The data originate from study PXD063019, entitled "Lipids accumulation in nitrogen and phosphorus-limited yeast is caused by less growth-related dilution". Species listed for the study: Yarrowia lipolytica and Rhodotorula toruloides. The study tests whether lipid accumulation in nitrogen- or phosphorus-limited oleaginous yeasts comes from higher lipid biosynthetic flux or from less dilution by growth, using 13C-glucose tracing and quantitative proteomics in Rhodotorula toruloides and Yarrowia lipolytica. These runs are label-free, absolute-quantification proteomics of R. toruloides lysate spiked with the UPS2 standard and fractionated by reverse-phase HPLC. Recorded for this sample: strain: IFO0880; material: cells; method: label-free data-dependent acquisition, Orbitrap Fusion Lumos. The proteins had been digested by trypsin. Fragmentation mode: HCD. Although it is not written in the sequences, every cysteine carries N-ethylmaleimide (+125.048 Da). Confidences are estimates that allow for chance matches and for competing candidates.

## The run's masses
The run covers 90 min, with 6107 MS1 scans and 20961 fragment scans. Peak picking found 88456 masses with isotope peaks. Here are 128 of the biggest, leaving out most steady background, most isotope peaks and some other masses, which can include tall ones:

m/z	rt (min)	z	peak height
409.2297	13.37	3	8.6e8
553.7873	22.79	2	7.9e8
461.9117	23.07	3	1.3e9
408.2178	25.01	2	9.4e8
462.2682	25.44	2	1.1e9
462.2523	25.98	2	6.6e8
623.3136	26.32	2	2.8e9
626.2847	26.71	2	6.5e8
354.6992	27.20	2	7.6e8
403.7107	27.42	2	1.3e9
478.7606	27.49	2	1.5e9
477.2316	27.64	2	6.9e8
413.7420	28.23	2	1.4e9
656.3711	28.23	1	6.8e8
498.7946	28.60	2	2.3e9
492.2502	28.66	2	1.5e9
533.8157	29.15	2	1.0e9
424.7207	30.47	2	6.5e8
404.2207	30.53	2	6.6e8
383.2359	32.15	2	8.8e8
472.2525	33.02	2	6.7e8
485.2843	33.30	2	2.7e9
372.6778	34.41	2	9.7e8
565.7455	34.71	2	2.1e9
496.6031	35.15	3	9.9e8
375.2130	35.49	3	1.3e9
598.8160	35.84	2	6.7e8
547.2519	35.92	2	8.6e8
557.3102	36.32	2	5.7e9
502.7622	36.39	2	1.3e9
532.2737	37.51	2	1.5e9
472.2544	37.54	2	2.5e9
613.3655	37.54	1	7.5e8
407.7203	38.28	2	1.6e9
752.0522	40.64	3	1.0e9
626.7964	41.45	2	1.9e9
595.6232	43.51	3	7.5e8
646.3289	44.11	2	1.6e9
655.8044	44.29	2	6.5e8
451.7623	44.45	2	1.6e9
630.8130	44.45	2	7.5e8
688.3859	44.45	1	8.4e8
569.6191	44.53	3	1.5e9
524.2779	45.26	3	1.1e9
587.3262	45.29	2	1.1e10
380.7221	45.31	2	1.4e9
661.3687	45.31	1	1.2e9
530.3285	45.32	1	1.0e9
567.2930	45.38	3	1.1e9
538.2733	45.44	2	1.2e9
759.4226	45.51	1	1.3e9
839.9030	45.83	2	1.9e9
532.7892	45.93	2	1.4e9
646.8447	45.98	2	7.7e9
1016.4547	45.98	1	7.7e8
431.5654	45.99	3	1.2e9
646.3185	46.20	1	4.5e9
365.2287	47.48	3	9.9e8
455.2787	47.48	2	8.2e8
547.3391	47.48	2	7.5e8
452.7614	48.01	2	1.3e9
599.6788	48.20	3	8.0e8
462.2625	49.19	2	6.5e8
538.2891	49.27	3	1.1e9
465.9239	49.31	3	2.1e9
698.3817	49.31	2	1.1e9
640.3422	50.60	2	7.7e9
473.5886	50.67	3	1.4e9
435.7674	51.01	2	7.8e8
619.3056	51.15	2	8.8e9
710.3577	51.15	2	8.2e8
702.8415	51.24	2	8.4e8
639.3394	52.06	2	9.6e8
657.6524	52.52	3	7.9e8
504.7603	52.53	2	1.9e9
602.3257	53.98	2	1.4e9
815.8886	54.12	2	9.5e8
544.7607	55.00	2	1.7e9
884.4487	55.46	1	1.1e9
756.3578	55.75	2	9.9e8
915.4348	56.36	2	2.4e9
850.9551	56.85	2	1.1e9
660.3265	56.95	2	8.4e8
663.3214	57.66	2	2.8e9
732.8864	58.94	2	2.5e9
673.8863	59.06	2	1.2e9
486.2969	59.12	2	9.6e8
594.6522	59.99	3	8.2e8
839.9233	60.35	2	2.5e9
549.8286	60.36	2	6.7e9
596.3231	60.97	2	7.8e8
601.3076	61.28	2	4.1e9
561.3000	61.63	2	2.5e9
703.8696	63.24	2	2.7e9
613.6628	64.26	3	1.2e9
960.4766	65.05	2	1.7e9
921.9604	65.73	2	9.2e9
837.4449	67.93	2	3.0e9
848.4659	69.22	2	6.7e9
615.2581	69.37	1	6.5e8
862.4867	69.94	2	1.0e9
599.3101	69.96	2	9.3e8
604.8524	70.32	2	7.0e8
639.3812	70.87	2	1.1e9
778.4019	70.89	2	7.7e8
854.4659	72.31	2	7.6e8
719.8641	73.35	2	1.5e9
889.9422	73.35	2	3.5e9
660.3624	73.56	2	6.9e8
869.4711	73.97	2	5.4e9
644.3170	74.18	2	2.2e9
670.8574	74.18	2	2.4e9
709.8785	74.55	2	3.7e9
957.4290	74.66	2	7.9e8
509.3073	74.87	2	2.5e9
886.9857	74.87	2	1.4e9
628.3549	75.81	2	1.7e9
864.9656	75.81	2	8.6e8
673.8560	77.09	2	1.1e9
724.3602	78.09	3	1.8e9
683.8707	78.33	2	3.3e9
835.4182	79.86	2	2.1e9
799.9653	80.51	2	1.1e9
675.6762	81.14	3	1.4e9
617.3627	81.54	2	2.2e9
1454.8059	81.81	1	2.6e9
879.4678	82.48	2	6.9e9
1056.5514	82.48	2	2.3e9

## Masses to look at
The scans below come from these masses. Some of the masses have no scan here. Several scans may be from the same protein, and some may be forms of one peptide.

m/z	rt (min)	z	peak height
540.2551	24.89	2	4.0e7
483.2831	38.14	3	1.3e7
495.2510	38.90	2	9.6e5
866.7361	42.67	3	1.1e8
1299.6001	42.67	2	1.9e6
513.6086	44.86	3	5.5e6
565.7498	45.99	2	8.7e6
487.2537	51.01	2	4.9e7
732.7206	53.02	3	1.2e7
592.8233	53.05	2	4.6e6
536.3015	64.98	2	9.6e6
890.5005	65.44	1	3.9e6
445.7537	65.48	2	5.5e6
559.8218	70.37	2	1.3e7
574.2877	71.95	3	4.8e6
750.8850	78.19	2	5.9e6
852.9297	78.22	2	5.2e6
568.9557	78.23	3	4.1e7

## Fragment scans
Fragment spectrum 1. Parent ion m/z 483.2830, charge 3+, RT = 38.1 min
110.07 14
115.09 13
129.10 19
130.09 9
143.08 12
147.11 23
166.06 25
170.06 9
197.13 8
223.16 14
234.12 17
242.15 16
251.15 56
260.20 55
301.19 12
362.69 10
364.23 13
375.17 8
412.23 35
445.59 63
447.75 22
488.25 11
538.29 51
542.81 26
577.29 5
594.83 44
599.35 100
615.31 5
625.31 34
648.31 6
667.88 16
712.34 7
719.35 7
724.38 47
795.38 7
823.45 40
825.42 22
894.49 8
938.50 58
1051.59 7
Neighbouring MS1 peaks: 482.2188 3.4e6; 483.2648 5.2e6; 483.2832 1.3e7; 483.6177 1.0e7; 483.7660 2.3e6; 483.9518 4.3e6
Possible sequences:
* IHLLNRPATGDLK: 0.90
Ions assigned:
mz,ion
147.11,y1
260.20,y2
542.81,y10++
599.35,y11++
667.88,y12++
445.59,y12+++
251.15,b2
364.23,b3
594.83,b11++
129.10,y1-H2O
130.09,y1-NH3
223.16,a2
110.07,imm H
Probable second peptide in the scan: AAVVHLCK/2 at m/z 483.26, with b2 143.08, b3 242.15, y2 375.17, y3 488.25, y4 625.31, y5 724.38, y6 823.45, y7 894.49

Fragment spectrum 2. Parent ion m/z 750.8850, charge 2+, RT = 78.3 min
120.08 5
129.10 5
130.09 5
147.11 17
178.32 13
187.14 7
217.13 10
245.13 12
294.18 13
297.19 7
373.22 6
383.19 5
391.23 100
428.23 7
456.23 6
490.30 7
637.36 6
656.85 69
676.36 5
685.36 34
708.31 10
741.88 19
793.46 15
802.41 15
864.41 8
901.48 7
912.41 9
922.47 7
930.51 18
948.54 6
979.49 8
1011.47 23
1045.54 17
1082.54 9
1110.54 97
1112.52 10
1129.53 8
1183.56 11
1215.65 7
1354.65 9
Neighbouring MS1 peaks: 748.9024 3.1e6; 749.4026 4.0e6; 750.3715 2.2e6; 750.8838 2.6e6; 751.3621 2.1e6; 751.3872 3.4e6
Possible sequences:
* MGPGLDHGVFVPFK: 0.99
Ions assigned:
mz,ion
147.11,y1
294.18,y2
391.23,y3
490.30,y4
637.36,y5
793.46,y7
1045.54,y9
1215.65,y11
656.85,y12++
685.36,y13++
456.23,b5
708.31,b7
1011.47,b10
1110.54,b11
1354.65,b13
129.10,y1-H2O
130.09,y1-NH3
373.22,y3-H2O
676.36,y13-H2O++
428.23,a5
1082.54,a11
741.88,p-H2O++
217.13,internal-PF-CO
245.13,internal-PF
383.19,internal-PGLD
120.08,imm F

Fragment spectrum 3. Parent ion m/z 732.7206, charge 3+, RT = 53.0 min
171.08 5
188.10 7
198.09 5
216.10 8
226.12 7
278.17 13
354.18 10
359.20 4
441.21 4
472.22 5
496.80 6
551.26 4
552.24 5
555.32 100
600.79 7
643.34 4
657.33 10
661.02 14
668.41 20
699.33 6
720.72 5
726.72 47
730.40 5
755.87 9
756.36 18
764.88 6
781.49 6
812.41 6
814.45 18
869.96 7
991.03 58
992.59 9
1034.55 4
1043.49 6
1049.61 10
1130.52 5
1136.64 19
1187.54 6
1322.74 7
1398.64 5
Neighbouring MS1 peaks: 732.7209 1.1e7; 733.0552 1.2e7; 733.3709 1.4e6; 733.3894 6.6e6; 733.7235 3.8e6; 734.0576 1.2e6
Possible sequences:
* QSPQQPAHSVSGPNLLPVSPR: 0.99
Ions assigned:
mz,ion
359.20,y3
555.32,y5
278.17,y5++
668.41,y6
781.49,y7
992.59,y9
496.80,y9++
1049.61,y10
1136.64,y11
1322.74,y13
730.40,y14++
814.45,y16++
991.03,y19++
661.02,y19+++
1034.55,y20++
216.10,b2
441.21,b4
764.88,b15++
869.96,y17-NH3++
198.09,b2-H2O
551.26,b5-H2O
552.24,b5-NH3
472.22,b9-H2O++
1043.49,b10-NH3
1130.52,b11-NH3
1187.54,b12-NH3
1398.64,b14-NH3
699.33,b14-H2O++
755.87,b15-H2O++
756.36,b15-NH3++
812.41,b16-H2O++
188.10,a2
726.72,p-H2O+++
226.12,internal-PQ
354.18,internal-PQQ

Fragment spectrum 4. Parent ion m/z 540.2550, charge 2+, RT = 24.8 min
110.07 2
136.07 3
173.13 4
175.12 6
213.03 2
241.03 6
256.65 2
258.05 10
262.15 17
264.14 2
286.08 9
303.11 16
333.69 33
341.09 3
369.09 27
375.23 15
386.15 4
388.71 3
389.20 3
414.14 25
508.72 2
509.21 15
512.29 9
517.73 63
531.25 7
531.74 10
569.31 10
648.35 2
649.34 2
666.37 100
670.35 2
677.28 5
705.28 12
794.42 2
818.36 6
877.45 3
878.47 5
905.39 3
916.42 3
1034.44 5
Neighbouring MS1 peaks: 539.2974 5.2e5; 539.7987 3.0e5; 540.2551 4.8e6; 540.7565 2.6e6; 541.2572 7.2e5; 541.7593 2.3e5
Possible sequences:
* CGQPGHISR: 0.99
Ions assigned:
mz,ion
175.12,y1
262.15,y2
375.23,y3
512.29,y4
256.65,y4++
569.31,y5
666.37,y6
333.69,y6++
794.42,y7
286.08,b2
414.14,b3
705.28,b6
818.36,b7
905.39,b8
648.35,y6-H2O
649.34,y6-NH3
388.71,y7-H2O++
389.20,y7-NH3++
386.15,a3
677.28,a6
531.25,p-H2O++
531.74,p-NH3++
110.07,imm H

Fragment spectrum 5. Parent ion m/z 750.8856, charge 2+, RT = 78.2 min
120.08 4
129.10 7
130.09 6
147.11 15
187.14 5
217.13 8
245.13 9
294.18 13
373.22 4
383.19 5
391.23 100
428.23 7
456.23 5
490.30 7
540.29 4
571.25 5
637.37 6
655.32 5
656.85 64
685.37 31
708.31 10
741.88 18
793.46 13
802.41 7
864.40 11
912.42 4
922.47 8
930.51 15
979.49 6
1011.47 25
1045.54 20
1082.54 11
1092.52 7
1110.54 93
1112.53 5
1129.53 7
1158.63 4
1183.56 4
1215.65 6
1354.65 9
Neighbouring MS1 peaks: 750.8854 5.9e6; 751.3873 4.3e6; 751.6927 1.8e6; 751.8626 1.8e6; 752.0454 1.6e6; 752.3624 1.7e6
Same precursor as scan 2 and at about the same time. The peaks in common include scan 2's y3, y4, y5, y7, y9, y11, y12++ and y13++.
Possible sequences:
* MGPGLDHGVFVPFK: 0.99
Ions assigned:
mz,ion
147.11,y1
294.18,y2
391.23,y3
490.30,y4
637.37,y5
793.46,y7
930.51,y8
1045.54,y9
1158.63,y10
1215.65,y11
656.85,y12++
685.37,y13++
456.23,b5
571.25,b6
708.31,b7
864.40,b9
1011.47,b10
1110.54,b11
1354.65,b13
129.10,y1-H2O
130.09,y1-NH3
373.22,y3-H2O
1092.52,b11-H2O
428.23,a5
1082.54,a11
741.88,p-H2O++
217.13,internal-PF-CO
245.13,internal-PF
383.19,internal-PGLD
120.08,imm F

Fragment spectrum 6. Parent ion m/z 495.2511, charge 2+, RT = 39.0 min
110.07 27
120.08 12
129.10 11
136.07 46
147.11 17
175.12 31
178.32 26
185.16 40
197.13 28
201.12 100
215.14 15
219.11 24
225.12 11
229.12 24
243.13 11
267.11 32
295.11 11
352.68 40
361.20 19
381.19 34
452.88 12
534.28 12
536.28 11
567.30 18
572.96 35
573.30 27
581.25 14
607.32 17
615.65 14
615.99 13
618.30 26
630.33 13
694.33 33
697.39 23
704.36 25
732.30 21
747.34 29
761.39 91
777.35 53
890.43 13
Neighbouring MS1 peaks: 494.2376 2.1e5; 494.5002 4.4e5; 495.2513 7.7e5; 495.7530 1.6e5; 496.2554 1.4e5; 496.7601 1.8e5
Possible sequences:
* DLGPALM[+15.9949]EK: 0.99
Ions assigned:
mz,ion
147.11,y1
536.28,y4
607.32,y5
704.36,y6
352.68,y6++
761.39,y7
381.19,y7++
229.12,b2
129.10,y1-H2O
697.39,y7-CH4SO
201.12,a2

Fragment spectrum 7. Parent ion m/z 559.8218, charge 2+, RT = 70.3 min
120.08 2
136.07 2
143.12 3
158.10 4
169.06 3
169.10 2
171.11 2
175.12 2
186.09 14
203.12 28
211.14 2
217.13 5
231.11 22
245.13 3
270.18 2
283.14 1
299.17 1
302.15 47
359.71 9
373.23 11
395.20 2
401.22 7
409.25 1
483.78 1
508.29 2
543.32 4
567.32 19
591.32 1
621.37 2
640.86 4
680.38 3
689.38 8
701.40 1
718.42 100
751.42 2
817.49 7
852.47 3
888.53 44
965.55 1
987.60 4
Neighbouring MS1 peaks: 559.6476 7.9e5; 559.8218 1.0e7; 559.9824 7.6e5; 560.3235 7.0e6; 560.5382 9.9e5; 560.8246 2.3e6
Possible sequences:
* MVAVPLIYGR: 0.99
Ions assigned:
mz,ion
175.12,y1
395.20,y3
508.29,y4
621.37,y5
718.42,y6
359.71,y6++
817.49,y7
409.25,y7++
888.53,y8
987.60,y9
231.11,b2
302.15,b3
401.22,b4
701.40,y6-NH3
203.12,a2
373.23,a4
143.12,internal-VA-CO
171.11,internal-VA
211.14,internal-PL
270.18,internal-VAV
136.07,imm Y

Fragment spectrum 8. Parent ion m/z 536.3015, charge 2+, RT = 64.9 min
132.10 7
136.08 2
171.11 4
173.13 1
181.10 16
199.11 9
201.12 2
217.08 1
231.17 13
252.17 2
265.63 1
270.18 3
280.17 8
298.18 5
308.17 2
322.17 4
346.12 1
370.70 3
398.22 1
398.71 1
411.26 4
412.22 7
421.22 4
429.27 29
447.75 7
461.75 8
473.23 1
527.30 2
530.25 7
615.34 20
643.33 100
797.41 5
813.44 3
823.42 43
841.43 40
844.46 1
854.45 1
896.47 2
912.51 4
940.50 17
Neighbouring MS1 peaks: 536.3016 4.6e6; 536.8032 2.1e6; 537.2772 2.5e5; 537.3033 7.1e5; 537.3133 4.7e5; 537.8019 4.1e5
Possible sequences:
* RGQMGIPTVL: 0.99
Ions assigned:
mz,ion
132.10,y1
231.17,y2
429.27,y4
473.23,b4
530.25,b5
265.63,b5++
643.33,b6
322.17,b6++
370.70,b7++
841.43,b8
421.22,b8++
940.50,b9
411.26,y4-H2O
823.42,b8-H2O
412.22,b8-H2O++
461.75,b9-H2O++
615.34,a6
813.44,a8
912.51,a9
527.30,p-H2O++
171.11,internal-GI
173.13,internal-TV-CO
181.10,internal-PT-H2O
199.11,internal-PT
201.12,internal-TV
280.17,internal-PTV-H2O
298.18,internal-PTV

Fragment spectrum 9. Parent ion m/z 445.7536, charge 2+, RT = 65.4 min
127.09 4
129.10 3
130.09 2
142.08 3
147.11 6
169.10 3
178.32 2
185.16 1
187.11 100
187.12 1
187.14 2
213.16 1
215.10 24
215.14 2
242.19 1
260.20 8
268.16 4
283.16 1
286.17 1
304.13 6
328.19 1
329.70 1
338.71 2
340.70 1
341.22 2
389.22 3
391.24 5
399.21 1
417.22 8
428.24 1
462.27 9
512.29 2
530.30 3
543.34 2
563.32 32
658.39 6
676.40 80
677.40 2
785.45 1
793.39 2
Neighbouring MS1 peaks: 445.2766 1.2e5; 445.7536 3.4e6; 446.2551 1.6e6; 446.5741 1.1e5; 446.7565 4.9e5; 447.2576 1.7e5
Possible sequences:
* DVLTAMIK: 0.99
Ions assigned:
mz,ion
147.11,y1
260.20,y2
391.24,y3
462.27,y4
563.32,y5
676.40,y6
338.71,y6++
215.10,b2
328.19,b3
129.10,y1-H2O
130.09,y1-NH3
242.19,y2-H2O
658.39,y6-H2O
329.70,y6-H2O++
187.11,a2
185.16,internal-VL-CO
213.16,internal-VL
215.14,internal-LT
268.16,internal-LTA-H2O
286.17,internal-LTA
304.13,internal-TAM
417.22,internal-LTAM

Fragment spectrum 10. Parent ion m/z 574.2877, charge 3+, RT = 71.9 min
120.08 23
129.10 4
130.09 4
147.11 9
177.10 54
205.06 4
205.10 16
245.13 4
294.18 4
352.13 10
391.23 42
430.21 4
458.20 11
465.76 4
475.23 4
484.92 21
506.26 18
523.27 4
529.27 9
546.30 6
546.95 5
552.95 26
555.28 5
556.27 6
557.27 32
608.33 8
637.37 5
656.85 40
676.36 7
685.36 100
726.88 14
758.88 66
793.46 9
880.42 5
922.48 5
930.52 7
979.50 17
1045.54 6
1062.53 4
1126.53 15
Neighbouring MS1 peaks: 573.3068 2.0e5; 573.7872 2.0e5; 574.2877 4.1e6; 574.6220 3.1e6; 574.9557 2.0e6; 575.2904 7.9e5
Compared with scan 5, the neutral mass is about 220.08 Da heavier. Shared peaks include scan 5's y2, y3, y5, y7, y8, y9, y12++ and y13++.
Possible sequences:
* GFM[+15.9949]GPGLDHGVFVPFK: 0.99
Ions assigned:
mz,ion
147.11,y1
294.18,y2
391.23,y3
637.37,y5
793.46,y7
930.52,y8
465.76,y8++
1045.54,y9
523.27,y9++
608.33,y11++
656.85,y12++
685.36,y13++
758.88,y14++
506.26,y14+++
555.28,y15+++
205.10,b2
352.13,b3
129.10,y1-H2O
130.09,y1-NH3
676.36,y13-H2O++
726.88,y14-CH4SO++
177.10,a2
552.95,p-CH4SO+++
205.06,internal-M[+15.9949]G
245.13,internal-PF
120.08,imm F

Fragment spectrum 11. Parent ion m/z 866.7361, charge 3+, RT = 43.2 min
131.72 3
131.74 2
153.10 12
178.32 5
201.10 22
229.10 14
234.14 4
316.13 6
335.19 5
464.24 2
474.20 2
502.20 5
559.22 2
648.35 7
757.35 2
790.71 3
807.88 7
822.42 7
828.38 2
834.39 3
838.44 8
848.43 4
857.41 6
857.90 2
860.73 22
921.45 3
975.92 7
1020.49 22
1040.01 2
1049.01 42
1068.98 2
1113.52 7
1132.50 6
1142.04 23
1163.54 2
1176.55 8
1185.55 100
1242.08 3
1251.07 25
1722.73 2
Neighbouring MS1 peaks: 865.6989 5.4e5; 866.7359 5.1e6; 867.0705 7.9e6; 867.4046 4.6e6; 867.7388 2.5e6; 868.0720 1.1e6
Possible sequences:
* PMSGEGPTQVTTTNRDYDLAETSK: 0.99
Ions assigned:
mz,ion
234.14,y2
335.19,y3
464.24,y4
648.35,y6
757.35,y13++
807.88,y14++
857.41,y15++
921.45,y16++
1020.49,y18++
1049.01,y19++
1113.52,y20++
1142.04,y21++
1185.55,y22++
1251.07,y23++
834.39,y23+++
229.10,b2
316.13,b3
502.20,b5
559.22,b6
975.92,b18++
1132.50,b21++
1040.01,y19-H2O++
1176.55,y22-H2O++
1242.08,y23-H2O++
201.10,a2
474.20,a5
860.73,p-H2O+++

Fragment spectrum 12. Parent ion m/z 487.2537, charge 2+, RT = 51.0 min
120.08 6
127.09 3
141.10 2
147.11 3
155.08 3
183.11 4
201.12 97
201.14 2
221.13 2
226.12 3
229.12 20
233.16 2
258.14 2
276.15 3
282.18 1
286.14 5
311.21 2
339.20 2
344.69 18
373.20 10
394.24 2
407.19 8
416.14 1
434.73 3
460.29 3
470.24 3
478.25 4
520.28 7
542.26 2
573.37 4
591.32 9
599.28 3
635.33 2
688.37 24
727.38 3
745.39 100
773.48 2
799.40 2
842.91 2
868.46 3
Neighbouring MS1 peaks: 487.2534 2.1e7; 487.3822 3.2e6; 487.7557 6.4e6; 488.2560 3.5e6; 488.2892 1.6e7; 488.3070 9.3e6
Compared with scan 6, the neutral mass is about 15.99 Da lighter. Recurring here: that scan's b2 and y1. Shifted by that mass, divided by the ion's charge: scan 6's y4 to 520.28, y5 to 591.32, y6 to 688.37, y6++ to 344.69, y7 to 745.39.
Possible sequences:
* DLGPALMEK: 0.99
Ions assigned:
mz,ion
147.11,y1
276.15,y2
407.19,y3
520.28,y4
591.32,y5
688.37,y6
344.69,y6++
745.39,y7
373.20,y7++
229.12,b2
286.14,b3
727.38,y7-H2O
201.12,a2
258.14,a3
478.25,p-H2O++
127.09,internal-GP-CO
155.08,internal-GP
226.12,internal-GPA
282.18,internal-PAL
339.20,internal-LGPA
542.26,internal-PALME

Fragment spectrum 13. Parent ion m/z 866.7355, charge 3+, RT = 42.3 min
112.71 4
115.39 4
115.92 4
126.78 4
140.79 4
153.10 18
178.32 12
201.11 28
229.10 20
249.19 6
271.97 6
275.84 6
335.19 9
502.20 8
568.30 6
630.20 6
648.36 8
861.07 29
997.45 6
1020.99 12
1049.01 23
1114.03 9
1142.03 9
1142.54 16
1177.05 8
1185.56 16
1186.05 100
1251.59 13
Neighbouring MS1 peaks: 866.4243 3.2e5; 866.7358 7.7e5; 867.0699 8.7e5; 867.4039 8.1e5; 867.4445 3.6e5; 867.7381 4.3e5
The same precursor as scan 11. Shared peaks include scan 11's b2, b5, y3, y6, y19++, y21++ and y22++.
Possible sequences:
* PMSGEGPTQVTTTNRDYDLAETSK: 0.60
Ions assigned:
mz,ion
335.19,y3
648.36,y6
1049.01,y19++
1142.03,y21++
1185.56,y22++
229.10,b2
502.20,b5
1177.05,y22-NH3++
201.11,a2
861.07,p-NH3+++
1142.54,y21++ isotope

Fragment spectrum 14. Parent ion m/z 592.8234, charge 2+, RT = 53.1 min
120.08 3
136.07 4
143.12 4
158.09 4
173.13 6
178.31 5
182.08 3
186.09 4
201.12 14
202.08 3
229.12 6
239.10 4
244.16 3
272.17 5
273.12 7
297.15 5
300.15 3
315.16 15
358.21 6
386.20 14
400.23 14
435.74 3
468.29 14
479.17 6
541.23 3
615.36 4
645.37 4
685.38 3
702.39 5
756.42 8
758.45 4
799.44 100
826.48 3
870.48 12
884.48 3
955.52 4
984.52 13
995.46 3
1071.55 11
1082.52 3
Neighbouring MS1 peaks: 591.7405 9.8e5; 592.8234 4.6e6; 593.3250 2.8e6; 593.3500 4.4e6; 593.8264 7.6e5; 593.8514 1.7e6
Possible sequences:
* ISNAPSFPVPR: 0.99
Ions assigned:
mz,ion
272.17,y2
468.29,y4
615.36,y5
702.39,y6
799.44,y7
400.23,y7++
870.48,y8
435.74,y8++
984.52,y9
1071.55,y10
201.12,b2
315.16,b3
386.20,b4
158.09,y1-NH3
297.15,b3-H2O
173.13,a2
358.21,a4
186.09,internal-NA
202.08,internal-SN
273.12,internal-SNA
120.08,imm F

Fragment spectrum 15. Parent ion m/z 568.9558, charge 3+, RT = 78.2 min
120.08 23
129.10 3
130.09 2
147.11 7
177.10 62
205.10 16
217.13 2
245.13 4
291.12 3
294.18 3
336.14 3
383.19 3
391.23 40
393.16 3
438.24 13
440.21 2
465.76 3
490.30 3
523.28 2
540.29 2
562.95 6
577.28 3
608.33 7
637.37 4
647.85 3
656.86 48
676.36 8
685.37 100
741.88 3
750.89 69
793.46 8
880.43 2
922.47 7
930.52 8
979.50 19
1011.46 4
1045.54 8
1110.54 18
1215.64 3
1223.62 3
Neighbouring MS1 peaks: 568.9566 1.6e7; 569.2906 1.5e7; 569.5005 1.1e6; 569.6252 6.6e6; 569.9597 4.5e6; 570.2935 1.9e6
Relative to scan 10, this peptide measures about 16.00 Da lighter. Recurring here: scan 10's y7, y8, y8++, y9, y9++, y11++, y12++ and y13++. Moved by the same mass, divided by the ion's charge: scan 10's b3 to 336.14, y14++ to 750.89.
Possible sequences:
* GFMGPGLDHGVFVPFK: 0.99
Ions assigned:
mz,ion
147.11,y1
294.18,y2
391.23,y3
490.30,y4
637.37,y5
793.46,y7
930.52,y8
465.76,y8++
1045.54,y9
523.28,y9++
1215.64,y11
608.33,y11++
656.86,y12++
685.37,y13++
750.89,y14++
205.10,b2
336.14,b3
393.16,b4
129.10,y1-H2O
130.09,y1-NH3
647.85,y12-H2O++
676.36,y13-H2O++
741.88,y14-H2O++
177.10,a2
562.95,p-H2O+++
217.13,internal-PF-CO
245.13,internal-PF
383.19,internal-PGLD
120.08,imm F

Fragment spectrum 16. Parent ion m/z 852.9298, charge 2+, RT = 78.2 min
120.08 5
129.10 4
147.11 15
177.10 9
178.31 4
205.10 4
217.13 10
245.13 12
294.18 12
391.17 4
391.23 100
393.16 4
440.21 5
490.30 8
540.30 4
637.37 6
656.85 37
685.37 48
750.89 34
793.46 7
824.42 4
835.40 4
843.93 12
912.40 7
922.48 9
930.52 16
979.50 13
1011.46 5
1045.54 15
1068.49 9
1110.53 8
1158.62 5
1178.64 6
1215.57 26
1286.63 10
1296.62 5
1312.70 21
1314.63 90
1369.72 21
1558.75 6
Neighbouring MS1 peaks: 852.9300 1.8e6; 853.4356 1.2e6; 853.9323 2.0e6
Same neutral mass as scan 15, in a different charge state and at about the same time. The peaks in common include scan 15's y4, y5, y7, y8, y9, y12++, y13++ and y14++.
Possible sequences:
* GFMGPGLDHGVFVPFK: 0.99
Ions assigned:
mz,ion
147.11,y1
294.18,y2
391.23,y3
490.30,y4
637.37,y5
793.46,y7
930.52,y8
1045.54,y9
1158.62,y10
1312.70,y12
656.85,y12++
1369.72,y13
685.37,y13++
750.89,y14++
824.42,y15++
205.10,b2
393.16,b4
912.40,b9
1068.49,b11
1215.57,b12
1314.63,b13
1558.75,b15
129.10,y1-H2O
1296.62,b13-H2O
177.10,a2
1286.63,a13
843.93,p-H2O++
217.13,internal-PF-CO
245.13,internal-PF
120.08,imm F

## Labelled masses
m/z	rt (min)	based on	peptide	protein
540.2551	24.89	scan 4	CGQPGHISR	RHTO0S02e14202g1_1 (A0A061AIK3)
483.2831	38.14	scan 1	IHLLNRPATGDLK	RHTO0S29e00496g1_1 (A0A061BNS3)
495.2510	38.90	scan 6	DLGPALM[+15.9949]EK	BY PROTMAP: gi|647399878|emb|CDR44859.1| RHTO0S10e01948g1_1 [Rhodosporidium toruloides] (A0A0K3CJZ8)
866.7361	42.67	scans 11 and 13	PMSGEGPTQVTTTNRDYDLAETSK	RHTO0S29e00496g1_1 (A0A061BNS3)
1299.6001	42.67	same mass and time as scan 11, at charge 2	PMSGEGPTQVTTTNRDYDLAETSK	RHTO0S29e00496g1_1 (A0A061BNS3)
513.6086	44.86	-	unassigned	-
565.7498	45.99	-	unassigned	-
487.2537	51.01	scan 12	DLGPALMEK	BY PROTMAP: gi|647399878|emb|CDR44859.1| RHTO0S10e01948g1_1 [Rhodosporidium toruloides] (A0A0K3CJZ8)
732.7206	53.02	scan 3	QSPQQPAHSVSGPNLLPVSPR	Competence/damage-inducible protein CinA (A0A0K3CJ52)
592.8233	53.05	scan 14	ISNAPSFPVPR	Competence/damage-inducible protein CinA (A0A0K3CJ52)
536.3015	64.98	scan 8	RGQMGIPTVL	RHTO0S14e03554g1_1 (A0A061BBU3)
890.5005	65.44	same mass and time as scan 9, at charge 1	DVLTAMIK	RHTO0S14e03554g1_1 (A0A061BBU3)
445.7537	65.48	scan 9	DVLTAMIK	RHTO0S14e03554g1_1 (A0A061BBU3)
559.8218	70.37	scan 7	MVAVPLIYGR	RHTO0S14e03554g1_1 (A0A061BBU3)
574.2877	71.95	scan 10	GFM[+15.9949]GPGLDHGVFVPFK	BY PROTMAP: gi|647399878|emb|CDR44859.1| RHTO0S10e01948g1_1 [Rhodosporidium toruloides] (A0A0K3CJZ8)
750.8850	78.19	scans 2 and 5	MGPGLDHGVFVPFK	BY PROTMAP: gi|647399878|emb|CDR44859.1| RHTO0S10e01948g1_1 [Rhodosporidium toruloides] (A0A0K3CJZ8)
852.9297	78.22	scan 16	GFMGPGLDHGVFVPFK	BY PROTMAP: gi|647399878|emb|CDR44859.1| RHTO0S10e01948g1_1 [Rhodosporidium toruloides] (A0A0K3CJZ8)
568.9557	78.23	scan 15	GFMGPGLDHGVFVPFK	BY PROTMAP: gi|647399878|emb|CDR44859.1| RHTO0S10e01948g1_1 [Rhodosporidium toruloides] (A0A0K3CJZ8)

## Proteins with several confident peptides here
- Scans 1 and 11: 2 peptides of RHTO0S29e00496g1_1 (RHTO0S_29e00496g, A0A061BNS3). These scans cover residues 71-94 and 138-150 of its 186 residues. Scan 13 may belong here too.
- Scans 2, 5, 6, 10, 12, 15 and 16: 3 peptides of BY PROTMAP: gi|647399878|emb|CDR44859.1| RHTO0S10e01948g1_1 [Rhodosporidium toruloides] (FGENESH: predicted gene_6.319, A0A0K3CJZ8). These scans cover residues 126-134 and 219-234 of its 380 residues.
- Scans 3 and 14: 2 peptides of Competence/damage-inducible protein CinA (FGENESH: predicted gene_6.4, A0A0K3CJ52). These scans cover residues 16-36 and 53-63 of its 664 residues.
- Scans 7, 8 and 9: 3 peptides of RHTO0S14e03554g1_1 (RHTO0S_14e03554g, A0A061BBU3). These scans cover residues 202-209, 300-309 and 410-419 of its 543 residues.